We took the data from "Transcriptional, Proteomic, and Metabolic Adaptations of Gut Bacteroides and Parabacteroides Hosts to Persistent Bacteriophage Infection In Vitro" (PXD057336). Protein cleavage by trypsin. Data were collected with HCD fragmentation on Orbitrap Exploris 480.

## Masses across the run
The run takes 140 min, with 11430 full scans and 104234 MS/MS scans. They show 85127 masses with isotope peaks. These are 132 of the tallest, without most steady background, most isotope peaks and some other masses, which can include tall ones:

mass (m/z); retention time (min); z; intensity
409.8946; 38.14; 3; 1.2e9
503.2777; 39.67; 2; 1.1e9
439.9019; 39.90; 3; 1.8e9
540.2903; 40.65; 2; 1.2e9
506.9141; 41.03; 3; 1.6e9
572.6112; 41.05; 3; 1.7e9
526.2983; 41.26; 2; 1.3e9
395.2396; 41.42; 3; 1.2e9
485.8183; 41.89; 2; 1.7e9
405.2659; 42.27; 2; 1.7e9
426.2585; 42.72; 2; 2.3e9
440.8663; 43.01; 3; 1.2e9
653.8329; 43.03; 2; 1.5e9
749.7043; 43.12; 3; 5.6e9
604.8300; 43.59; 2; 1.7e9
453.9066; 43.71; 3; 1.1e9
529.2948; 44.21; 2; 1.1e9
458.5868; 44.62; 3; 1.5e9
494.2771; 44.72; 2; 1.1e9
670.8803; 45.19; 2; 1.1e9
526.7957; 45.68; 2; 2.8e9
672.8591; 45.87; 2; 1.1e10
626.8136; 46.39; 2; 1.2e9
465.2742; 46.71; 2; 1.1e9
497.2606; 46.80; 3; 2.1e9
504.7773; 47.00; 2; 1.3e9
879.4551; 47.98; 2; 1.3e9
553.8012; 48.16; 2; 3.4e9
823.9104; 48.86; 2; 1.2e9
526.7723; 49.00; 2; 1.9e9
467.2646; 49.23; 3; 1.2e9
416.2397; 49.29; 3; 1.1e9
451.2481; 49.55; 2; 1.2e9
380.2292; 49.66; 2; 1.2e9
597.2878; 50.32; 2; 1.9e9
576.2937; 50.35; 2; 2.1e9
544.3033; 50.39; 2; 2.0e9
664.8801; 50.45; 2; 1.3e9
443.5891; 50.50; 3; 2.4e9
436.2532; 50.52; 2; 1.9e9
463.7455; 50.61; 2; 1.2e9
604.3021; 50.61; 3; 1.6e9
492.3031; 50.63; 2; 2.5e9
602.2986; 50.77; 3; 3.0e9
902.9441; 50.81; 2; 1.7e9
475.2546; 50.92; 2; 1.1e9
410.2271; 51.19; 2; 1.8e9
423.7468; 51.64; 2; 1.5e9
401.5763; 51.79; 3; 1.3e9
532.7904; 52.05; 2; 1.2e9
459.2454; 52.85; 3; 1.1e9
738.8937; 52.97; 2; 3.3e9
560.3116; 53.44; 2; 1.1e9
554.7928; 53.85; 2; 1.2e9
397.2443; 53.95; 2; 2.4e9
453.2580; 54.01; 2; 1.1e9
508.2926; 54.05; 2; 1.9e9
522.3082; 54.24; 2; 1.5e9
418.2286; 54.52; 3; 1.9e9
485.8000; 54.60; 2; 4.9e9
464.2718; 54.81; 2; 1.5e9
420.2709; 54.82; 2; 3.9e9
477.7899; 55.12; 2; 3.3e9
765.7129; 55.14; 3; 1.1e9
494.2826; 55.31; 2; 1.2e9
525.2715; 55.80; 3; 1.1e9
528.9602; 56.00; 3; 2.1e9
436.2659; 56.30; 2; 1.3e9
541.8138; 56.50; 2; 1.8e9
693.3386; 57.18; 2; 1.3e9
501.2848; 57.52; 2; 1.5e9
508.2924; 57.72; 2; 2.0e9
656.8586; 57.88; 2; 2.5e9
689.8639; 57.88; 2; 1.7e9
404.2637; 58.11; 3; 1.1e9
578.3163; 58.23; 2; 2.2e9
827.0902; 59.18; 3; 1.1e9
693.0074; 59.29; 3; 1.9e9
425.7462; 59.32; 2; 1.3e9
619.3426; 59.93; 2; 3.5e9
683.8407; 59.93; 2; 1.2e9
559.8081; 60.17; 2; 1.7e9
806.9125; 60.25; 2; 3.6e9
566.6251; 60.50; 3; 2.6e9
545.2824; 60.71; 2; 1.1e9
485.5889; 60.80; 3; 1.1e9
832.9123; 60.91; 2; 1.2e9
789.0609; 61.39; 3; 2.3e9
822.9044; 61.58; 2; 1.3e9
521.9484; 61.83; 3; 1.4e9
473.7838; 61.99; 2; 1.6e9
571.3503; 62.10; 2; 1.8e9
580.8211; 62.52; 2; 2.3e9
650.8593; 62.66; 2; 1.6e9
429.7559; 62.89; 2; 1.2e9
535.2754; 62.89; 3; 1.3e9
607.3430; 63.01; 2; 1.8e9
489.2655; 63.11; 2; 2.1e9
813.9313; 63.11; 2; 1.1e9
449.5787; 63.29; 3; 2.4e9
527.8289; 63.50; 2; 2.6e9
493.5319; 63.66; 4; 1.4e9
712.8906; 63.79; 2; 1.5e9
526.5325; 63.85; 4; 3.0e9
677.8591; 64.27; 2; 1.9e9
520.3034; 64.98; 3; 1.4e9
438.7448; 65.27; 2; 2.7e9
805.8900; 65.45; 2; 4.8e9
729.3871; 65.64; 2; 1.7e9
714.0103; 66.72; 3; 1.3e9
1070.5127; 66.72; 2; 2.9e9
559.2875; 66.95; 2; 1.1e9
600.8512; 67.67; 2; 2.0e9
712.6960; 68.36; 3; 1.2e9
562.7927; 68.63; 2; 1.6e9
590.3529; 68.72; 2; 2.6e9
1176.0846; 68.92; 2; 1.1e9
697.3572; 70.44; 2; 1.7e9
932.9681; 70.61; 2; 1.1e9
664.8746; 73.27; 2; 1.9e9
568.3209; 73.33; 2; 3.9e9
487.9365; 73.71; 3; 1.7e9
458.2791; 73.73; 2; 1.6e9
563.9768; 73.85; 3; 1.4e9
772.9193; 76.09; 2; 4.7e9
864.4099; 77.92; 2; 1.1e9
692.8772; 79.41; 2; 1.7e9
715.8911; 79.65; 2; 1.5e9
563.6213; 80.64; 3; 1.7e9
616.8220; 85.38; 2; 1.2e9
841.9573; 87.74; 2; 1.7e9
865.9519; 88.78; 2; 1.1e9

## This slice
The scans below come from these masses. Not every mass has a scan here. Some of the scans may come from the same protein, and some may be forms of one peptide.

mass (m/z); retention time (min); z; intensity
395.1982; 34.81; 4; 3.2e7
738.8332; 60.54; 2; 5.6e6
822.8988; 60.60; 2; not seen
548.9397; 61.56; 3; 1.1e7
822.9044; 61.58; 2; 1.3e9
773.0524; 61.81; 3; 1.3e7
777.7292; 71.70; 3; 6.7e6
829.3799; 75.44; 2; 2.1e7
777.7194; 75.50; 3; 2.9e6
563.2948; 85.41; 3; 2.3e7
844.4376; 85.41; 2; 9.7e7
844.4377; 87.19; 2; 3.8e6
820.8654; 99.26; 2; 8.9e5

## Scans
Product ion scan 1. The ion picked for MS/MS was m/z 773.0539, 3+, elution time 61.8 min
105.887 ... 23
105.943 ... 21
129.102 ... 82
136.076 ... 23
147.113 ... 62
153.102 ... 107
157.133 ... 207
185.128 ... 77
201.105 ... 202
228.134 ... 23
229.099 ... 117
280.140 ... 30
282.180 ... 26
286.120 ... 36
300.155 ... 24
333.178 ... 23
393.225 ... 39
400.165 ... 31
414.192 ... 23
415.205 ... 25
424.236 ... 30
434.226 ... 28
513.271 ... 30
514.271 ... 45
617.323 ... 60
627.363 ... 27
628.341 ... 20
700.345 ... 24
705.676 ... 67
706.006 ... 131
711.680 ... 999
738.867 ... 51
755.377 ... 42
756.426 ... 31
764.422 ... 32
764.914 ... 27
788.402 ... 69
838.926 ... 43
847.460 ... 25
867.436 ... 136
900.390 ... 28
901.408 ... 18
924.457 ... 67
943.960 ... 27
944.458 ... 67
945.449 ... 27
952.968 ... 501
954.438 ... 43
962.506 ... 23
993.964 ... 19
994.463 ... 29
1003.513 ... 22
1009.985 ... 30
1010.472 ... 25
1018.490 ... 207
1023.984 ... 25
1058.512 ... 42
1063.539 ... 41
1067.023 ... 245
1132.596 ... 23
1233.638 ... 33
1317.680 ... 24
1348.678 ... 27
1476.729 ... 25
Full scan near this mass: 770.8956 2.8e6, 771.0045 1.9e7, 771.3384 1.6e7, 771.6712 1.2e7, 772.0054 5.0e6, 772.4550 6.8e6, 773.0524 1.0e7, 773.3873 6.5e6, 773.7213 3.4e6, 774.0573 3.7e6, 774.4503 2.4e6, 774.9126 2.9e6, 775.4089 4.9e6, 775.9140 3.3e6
Top hit: ALPMGNGTVQDAVTDRSGITGEK
Confidence: 0.99
Fragment annotation: 129.102 y1-H2O; 147.113 y1; 157.133 a2; 185.128 b2; 201.105 internal PM-CO; 228.134 internal VQ; 229.099 internal PM; 282.180 b3; 286.120 internal PMG; 333.178 y3; 400.165 internal PMGN; 424.236 y8++; 434.226 y4; 617.323 y12++; 711.680 y21+++; 738.867 y14++; 788.402 y15++; 838.926 y16++; 847.460 y8; 867.436 y17++; 924.457 y18++; 943.960 y19-H2O++; 944.458 y19-NH3++; 952.968 y19++; 1009.985 y20-NH3++; 1018.490 y20++; 1058.512 y21-NH3++; 1063.539 y10; 1067.023 y21++; 1233.638 y12; 1348.678 y13; 1476.729 y14

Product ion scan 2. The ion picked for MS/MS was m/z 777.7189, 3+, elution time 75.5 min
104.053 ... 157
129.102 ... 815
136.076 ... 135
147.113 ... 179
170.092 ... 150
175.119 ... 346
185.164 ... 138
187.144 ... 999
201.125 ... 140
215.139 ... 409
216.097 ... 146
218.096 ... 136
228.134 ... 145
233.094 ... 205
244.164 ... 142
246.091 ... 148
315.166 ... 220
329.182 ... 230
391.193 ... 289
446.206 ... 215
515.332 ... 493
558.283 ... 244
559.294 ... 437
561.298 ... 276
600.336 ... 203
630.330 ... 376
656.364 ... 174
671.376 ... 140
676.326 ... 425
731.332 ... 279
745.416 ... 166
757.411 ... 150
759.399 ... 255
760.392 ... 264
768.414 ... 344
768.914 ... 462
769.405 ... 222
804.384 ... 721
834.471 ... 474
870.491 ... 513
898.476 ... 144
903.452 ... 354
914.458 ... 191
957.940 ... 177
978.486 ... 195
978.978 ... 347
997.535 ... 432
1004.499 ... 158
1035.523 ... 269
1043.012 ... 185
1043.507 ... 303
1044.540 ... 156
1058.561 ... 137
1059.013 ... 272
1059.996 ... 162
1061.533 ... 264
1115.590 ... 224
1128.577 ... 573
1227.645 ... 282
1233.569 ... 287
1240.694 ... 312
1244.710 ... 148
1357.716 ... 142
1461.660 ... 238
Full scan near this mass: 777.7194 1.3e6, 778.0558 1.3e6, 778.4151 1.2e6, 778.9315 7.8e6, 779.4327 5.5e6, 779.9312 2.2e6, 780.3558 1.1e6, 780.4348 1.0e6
Top hit: TLDEVKALPMGN(+0.98)GTVQDAVTDR
Confidence: 0.95
Fragment annotation: 104.053 imm. M; 175.119 y1; 187.144 a2; 215.139 b2; 329.182 internal TVQ; 391.193 y3; 561.298 y5; 676.326 y6; 731.332 y14++; 757.411 b7; 804.384 y7; 870.491 b8; 903.452 y8; 1004.499 y9; 1043.507 y10-H2O; 1059.013 y20++; 1233.569 y12; 1461.660 y14

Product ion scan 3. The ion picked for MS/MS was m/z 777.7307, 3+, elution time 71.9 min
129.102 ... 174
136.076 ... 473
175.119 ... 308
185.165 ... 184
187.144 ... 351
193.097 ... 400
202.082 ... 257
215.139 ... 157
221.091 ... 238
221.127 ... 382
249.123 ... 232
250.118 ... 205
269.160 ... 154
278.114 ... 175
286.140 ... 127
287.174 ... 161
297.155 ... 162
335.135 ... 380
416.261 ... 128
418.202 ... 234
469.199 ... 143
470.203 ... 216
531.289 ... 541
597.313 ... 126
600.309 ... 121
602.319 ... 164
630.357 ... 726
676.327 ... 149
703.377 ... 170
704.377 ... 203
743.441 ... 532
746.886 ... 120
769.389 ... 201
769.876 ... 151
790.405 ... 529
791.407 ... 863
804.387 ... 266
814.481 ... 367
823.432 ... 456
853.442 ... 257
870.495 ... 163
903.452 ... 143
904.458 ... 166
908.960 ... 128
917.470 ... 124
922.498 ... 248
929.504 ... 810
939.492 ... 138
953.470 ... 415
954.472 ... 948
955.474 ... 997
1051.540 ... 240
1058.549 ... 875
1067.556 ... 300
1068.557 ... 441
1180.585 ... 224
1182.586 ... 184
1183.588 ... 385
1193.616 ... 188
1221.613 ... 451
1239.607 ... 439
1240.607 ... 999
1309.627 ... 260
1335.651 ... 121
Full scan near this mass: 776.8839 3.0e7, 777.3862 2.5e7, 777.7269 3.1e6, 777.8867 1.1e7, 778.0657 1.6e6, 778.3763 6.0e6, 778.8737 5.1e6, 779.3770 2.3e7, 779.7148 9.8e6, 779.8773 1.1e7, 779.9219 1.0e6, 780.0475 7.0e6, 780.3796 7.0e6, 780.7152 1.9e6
Top hit: TLDEVKALPMGNGTVQDAVTDR with an M+1 precursor
Confidence: 0.80
Fragment annotation: 175.119 y1; 187.144 a2; 215.139 b2; 676.327 y6; 804.387 y7; 870.495 b8; 903.452 y8; 904.458 y8 iso1

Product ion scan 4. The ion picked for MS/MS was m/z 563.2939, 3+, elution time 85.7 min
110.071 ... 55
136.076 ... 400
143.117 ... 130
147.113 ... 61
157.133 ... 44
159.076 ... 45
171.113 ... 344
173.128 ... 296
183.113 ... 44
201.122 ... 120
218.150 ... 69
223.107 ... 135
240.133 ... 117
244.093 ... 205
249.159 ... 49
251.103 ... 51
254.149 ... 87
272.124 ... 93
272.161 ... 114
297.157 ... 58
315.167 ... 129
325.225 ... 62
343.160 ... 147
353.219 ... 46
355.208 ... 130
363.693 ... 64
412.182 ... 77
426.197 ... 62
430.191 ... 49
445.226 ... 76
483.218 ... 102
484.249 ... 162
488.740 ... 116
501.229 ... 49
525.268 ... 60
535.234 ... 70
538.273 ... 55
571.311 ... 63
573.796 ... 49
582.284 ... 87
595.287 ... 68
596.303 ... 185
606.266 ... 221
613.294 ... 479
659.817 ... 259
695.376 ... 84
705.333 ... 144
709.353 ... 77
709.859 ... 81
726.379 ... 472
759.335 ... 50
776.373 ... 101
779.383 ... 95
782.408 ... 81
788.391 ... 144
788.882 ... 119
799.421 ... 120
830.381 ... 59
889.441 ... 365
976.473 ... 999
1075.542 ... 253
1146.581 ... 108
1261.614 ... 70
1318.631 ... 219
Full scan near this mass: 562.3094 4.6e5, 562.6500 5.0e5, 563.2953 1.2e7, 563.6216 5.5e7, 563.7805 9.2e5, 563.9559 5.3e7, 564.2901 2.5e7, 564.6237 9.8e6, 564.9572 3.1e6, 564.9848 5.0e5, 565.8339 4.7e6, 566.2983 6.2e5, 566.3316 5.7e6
Top hit: LTQDILDLAVANNC(+57.02)K
Confidence: 0.99
Fragment annotation: 147.113 y1; 445.226 y8++; 535.234 y4; 571.311 b5; 606.266 y5; 705.333 y6; 759.335 y7-NH3; 776.373 y7; 779.383 y14-NH3++; 799.421 b7

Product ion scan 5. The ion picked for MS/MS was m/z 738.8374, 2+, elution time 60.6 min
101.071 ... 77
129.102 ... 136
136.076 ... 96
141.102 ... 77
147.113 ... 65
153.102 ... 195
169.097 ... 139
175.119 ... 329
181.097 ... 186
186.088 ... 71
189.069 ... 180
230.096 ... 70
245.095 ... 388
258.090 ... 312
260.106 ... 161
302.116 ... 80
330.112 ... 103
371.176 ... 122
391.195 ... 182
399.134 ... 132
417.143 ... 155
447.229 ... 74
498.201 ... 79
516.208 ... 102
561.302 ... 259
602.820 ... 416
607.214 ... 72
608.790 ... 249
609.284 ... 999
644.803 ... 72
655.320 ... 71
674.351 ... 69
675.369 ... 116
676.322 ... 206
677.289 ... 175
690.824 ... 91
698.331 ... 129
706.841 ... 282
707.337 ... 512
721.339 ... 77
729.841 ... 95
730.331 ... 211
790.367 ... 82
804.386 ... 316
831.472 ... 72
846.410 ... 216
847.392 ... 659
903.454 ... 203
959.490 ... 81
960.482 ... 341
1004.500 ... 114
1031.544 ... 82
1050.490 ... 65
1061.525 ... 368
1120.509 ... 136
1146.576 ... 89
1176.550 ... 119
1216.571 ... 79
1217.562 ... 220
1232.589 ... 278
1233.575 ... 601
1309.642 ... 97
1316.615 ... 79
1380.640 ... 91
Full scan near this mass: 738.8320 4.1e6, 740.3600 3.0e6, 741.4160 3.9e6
Compared with scan 2, the neutral mass is about 854.47 Da lighter. Recurring here: that scan's y1, y3, y5, y6, y7, y8 and y9.
Top hit: PM(+15.99)GNGTVQDAVTDR
Confidence: 0.99
Fragment annotation: 101.071 imm. Q; 175.119 y1; 181.097 b2-CH4SO; 245.095 b2; 302.116 b3; 391.195 y3; 399.134 b4-NH3; 561.302 y5; 676.322 y6; 706.841 p-CH4SO++; 729.841 p-H2O++; 730.331 p-NH3++; 804.386 y7; 903.454 y8; 1004.500 y9; 1061.525 y10; 1232.589 y12

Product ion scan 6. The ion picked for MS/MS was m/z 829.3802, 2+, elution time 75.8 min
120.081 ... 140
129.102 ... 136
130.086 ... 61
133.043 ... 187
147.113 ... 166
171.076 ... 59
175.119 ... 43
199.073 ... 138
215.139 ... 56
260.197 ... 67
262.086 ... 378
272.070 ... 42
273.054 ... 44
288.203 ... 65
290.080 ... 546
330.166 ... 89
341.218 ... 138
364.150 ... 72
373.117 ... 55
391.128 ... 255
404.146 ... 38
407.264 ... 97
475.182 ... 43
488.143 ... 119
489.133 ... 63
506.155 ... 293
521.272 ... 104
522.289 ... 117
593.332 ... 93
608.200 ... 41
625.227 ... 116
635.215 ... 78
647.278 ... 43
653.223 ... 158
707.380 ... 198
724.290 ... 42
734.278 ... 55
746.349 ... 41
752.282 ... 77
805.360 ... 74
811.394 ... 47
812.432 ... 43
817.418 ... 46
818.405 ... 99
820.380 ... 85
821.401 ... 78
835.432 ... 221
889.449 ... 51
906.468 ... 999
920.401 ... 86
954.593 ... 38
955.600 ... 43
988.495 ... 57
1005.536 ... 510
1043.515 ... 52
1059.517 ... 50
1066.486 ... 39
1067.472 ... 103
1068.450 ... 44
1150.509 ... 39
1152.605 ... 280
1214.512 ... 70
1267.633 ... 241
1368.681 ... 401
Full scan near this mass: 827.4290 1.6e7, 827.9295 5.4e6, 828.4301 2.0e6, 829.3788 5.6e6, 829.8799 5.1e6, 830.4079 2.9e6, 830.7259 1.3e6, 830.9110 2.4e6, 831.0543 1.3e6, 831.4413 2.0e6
Top hit: C(+57.02)ETDFVAQNADFIK
Confidence: 0.99
Fragment annotation: 120.081 imm. F; 129.102 y1-H2O; 130.086 y1-NH3; 133.043 a1; 147.113 y1; 260.197 y2; 262.086 a2; 272.070 b2-H2O; 290.080 b2; 364.150 internal TDF; 373.117 b3-H2O; 391.128 b3; 407.264 y3; 488.143 b4-H2O; 506.155 b4; 522.289 y4; 593.332 y5; 625.227 a5; 635.215 b5-H2O; 653.223 b5; 734.278 b6-H2O; 817.418 y7-H2O; 818.405 y7-NH3; 820.380 p-H2O++; 835.432 y7; 889.449 y8-NH3; 906.468 y8; 1005.536 y9; 1152.605 y10; 1267.633 y11; 1368.681 y12

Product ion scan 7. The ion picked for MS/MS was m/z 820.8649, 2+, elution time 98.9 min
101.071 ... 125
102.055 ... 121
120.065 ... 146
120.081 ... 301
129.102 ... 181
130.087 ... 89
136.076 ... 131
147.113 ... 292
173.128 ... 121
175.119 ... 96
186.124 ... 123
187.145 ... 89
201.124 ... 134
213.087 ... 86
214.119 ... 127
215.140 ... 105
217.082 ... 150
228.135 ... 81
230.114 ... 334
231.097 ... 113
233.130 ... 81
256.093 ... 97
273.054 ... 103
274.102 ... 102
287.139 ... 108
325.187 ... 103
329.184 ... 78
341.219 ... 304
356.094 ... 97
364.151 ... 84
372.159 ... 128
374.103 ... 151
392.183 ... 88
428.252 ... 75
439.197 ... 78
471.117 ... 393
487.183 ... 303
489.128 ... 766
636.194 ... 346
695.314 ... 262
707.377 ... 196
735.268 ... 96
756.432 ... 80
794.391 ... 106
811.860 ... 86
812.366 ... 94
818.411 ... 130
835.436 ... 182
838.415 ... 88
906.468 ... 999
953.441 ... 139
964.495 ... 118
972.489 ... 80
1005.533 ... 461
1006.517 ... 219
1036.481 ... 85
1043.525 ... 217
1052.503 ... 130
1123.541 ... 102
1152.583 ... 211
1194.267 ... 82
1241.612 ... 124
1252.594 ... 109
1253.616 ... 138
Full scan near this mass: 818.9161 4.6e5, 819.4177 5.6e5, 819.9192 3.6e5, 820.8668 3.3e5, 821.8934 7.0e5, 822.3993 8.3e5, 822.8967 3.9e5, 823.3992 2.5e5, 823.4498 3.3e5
Relative to scan 6, the neutral mass is about 17.03 Da lighter. The peaks in common include scan 6's y1, y7, y8, y9 and y10. Shifted by that mass: scan 6's b2 to 273.054, b3 to 374.103, b4 to 489.128, b5 to 636.194.
Top hit: C(+39.99)ETDFVAQNADFIK
Confidence: 0.75
Fragment annotation: 101.071 imm. Q; 102.055 imm. E; 120.081 imm. F; 129.102 y1-H2O; 130.087 y1-NH3; 147.113 y1; 213.087 internal ET-H2O; 217.082 internal TD; 231.097 internal ET; 273.054 b2; 356.094 b3-H2O; 364.151 internal TDF; 374.103 b3; 471.117 b4-H2O; 489.128 b4; 636.194 b5; 707.377 y6; 735.268 b6; 811.860 p-H2O++; 812.366 p-NH3++; 818.411 y7-NH3; 835.436 y7; 906.468 y8; 1005.533 y9; 1152.583 y10

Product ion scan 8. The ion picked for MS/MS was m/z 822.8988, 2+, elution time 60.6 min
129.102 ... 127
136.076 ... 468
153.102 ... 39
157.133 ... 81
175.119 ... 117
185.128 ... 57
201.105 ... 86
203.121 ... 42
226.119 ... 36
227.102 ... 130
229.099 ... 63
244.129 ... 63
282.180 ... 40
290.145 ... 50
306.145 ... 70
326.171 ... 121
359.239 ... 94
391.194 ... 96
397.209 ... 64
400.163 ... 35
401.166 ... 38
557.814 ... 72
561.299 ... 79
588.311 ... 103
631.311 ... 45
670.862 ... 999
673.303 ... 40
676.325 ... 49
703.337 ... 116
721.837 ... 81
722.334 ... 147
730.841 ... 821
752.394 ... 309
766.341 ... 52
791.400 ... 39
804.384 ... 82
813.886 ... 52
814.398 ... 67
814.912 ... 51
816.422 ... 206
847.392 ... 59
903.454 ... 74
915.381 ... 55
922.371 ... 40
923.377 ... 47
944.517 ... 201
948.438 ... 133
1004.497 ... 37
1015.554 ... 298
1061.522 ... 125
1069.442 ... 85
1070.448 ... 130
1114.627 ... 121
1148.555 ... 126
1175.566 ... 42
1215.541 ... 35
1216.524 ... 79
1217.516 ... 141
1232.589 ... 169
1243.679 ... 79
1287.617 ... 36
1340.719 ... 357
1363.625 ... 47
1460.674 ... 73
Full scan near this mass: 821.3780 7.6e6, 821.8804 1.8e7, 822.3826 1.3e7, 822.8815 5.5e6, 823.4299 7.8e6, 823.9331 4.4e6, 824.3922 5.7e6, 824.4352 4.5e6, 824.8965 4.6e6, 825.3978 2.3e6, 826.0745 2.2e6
Relative to scan 1, the neutral mass is about 672.36 Da lighter. Recurring here: scan 1's b2 and b3. Moved by the same mass, divided by the ion's charge: scan 1's y13 to 676.325 (y6 here), y14 to 804.384 (y7 here), y21++ to 730.841 (y14++ here).
Top hit: ALPMGNGTVQDAVTDR
Confidence: 0.90
Fragment annotation: 157.133 a2; 175.119 y1; 185.128 b2; 282.180 b3; 290.145 y2; 391.194 y3; 400.163 internal PMGN; 561.299 y5; 676.325 y6; 721.837 y14-H2O++; 722.334 y14-NH3++; 730.841 y14++; 804.384 y7; 814.398 p-NH3++; 903.454 y8; 1004.497 y9; 1061.522 y10; 1175.566 y11; 1232.589 y12; 1363.625 y13; 1460.674 y14
Likely also present: AAYPEVAKLDNDALR, 2+, precursor 823.43. Ions: 306.145 b3; 359.239 y3; 588.311 y5; 631.311 b6; 703.337 y6; 816.422 y7; 944.517 y8; 1015.554 y9; 1114.627 y10; 1287.617 b12; 1340.719 y12

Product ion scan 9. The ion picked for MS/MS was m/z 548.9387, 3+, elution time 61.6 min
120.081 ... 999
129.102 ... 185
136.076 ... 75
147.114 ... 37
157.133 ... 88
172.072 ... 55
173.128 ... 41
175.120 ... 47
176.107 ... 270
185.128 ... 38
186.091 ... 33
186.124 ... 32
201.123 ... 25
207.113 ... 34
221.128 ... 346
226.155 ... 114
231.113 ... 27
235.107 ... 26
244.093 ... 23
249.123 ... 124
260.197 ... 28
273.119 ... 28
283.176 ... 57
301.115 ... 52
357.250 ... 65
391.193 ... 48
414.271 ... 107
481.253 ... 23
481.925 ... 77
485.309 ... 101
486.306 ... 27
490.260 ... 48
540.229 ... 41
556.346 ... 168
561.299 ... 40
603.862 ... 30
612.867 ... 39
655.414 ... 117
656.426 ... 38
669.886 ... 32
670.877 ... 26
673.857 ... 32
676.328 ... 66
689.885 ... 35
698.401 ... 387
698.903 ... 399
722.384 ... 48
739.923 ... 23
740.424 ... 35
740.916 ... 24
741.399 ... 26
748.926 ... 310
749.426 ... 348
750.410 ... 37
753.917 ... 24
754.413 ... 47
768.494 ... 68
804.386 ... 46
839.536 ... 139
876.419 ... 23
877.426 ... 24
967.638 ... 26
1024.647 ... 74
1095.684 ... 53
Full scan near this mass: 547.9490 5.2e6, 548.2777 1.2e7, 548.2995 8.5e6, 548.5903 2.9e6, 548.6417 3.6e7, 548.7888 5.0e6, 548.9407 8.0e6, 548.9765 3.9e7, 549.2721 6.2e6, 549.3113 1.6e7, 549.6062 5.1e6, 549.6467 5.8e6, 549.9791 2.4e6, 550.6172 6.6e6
Same neutral mass as scan 8, at another charge. Recurring here: scan 8's b2, y1, y3, y5, y6 and y7.
Top hit: ALPMGNGTVQDAVTDR
Confidence: 0.90
Fragment annotation: 157.133 a2; 175.120 y1; 185.128 b2; 273.119 y2-NH3; 391.193 y3; 490.260 y4; 561.299 y5; 676.328 y6; 804.386 y7

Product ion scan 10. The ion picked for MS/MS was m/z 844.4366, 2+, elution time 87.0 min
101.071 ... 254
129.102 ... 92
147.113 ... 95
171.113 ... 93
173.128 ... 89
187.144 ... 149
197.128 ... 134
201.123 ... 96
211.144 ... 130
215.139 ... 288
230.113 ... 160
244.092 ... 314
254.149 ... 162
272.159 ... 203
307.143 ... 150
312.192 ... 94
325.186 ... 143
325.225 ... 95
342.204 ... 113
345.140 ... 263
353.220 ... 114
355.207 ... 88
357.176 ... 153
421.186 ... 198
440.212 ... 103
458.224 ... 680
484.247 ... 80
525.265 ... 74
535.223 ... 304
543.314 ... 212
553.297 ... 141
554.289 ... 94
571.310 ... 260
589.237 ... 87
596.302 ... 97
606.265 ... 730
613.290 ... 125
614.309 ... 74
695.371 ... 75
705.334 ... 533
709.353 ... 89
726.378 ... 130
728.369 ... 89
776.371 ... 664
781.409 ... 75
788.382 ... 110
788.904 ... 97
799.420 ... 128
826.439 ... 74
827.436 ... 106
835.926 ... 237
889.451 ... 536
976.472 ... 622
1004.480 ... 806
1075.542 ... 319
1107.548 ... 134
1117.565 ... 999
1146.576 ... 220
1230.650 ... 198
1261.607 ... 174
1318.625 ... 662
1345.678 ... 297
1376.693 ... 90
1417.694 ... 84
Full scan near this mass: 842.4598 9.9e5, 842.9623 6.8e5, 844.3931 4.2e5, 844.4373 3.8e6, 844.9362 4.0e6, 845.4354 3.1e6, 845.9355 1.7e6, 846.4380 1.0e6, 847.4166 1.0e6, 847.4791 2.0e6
The same neutral mass as scan 4, at another charge. Shared peaks include that scan's b5, b7, y1, y4, y5, y6 and y7.
Top hit: LTQDILDLAVANNC(+57.02)K
Confidence: 0.99
Fragment annotation: 101.071 imm. Q; 129.102 y1-H2O; 147.113 y1; 171.113 internal AV; 187.144 a2; 197.128 b2-H2O; 215.139 b2; 230.113 internal TQ; 244.092 internal QD; 307.143 y2; 325.186 b3-H2O; 342.204 internal DIL; 345.140 internal TQD; 357.176 internal QDI; 421.186 y3; 440.212 b4-H2O; 458.224 b4; 535.223 y4; 543.314 a5; 553.297 b5-H2O; 571.310 b5; 589.237 y5-NH3; 606.265 y5; 705.334 y6; 728.369 y13-H2O++; 776.371 y7; 781.409 b7-H2O; 799.420 b7; 835.926 p-NH3++; 889.451 y8; 1004.480 y9; 1117.565 y10; 1230.650 y11; 1345.678 y12

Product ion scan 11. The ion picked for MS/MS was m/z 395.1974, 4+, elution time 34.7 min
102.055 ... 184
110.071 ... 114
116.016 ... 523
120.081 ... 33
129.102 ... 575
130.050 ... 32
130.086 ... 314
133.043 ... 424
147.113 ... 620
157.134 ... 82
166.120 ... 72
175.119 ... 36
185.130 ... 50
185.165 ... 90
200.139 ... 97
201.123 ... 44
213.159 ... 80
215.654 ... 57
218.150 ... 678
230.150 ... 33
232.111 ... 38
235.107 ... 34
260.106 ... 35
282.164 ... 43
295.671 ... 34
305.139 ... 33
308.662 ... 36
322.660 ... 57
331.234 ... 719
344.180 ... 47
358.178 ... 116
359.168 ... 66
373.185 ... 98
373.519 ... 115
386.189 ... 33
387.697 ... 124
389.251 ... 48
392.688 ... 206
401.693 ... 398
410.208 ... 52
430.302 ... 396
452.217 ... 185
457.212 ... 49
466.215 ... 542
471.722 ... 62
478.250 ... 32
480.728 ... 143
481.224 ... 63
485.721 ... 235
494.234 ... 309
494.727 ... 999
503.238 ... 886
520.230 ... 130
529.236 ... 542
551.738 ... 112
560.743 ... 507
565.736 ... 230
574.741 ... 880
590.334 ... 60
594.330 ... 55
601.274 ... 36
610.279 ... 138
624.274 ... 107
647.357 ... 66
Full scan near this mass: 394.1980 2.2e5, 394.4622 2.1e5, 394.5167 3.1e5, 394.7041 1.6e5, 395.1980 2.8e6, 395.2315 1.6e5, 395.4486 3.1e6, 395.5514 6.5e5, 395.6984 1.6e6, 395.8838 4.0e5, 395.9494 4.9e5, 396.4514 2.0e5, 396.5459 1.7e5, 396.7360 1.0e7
Top hit: RSDREASEGC(+57.02)VLAK
Confidence: 0.65
Next best: RSERDASEGC(+57.02)VLAK (prob. 0.35)
Different peptides fit this precursor.
Fragment annotation (top candidate): 102.055 imm. E; 129.102 y1-H2O; 130.086 y1-NH3; 133.043 imm. C(cam); 147.113 y1; 157.134 internal LA-CO; 166.120 y3++; 185.130 internal LA; 185.165 internal VL-CO; 200.139 y2-H2O; 201.123 y2-NH3; 213.159 internal VL; 215.654 y4++; 218.150 y2; 232.111 internal C(+57.02)V-CO; 260.106 internal C(+57.02)V; 295.671 y5++; 322.660 b5++; 331.234 y3; 358.178 b6++; 359.168 b3; 392.688 b7-H2O++; 401.693 b7++; 430.302 y4; 457.212 b8-H2O++; 466.215 b8++; 485.721 b9-H2O++; 494.727 b9++; 565.736 b10-H2O++; 574.741 b10++; 590.334 y5; 624.274 b11++; 647.357 y6

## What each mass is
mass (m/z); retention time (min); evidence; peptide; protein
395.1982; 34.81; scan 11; RSDREASEGC(+57.02)VLAK (uncertain); tsf, if the peptide is right
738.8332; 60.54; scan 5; PM(+15.99)GNGTVQDAVTDR; tsf
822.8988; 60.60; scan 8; ALPMGNGTVQDAVTDR; tsf
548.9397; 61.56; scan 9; ALPMGNGTVQDAVTDR; tsf
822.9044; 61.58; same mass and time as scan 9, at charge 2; ALPMGNGTVQDAVTDR; tsf
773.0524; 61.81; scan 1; ALPMGNGTVQDAVTDRSGITGEK; tsf
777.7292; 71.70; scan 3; TLDEVKALPMGNGTVQDAVTDR with an M+1 precursor (uncertain); tsf, if the peptide is right
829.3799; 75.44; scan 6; C(+57.02)ETDFVAQNADFIK; tsf
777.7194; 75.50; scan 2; TLDEVKALPMGN(+0.98)GTVQDAVTDR; tsf
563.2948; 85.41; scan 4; LTQDILDLAVANNC(+57.02)K; tsf
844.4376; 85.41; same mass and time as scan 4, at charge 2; LTQDILDLAVANNC(+57.02)K; tsf
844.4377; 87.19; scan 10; LTQDILDLAVANNC(+57.02)K; tsf
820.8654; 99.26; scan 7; C(+39.99)ETDFVAQNADFIK (uncertain); tsf, if the peptide is right

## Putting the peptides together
- Scans 1, 2, 4, 5, 6, 8, 9 and 10: 6 peptides of Elongation factor Ts (tsf, A0A415MTS2, Bacteroides intestinalis). These scans cover residues 77-134 of its 330 residues. Scans 3, 7 and 11 may belong here too.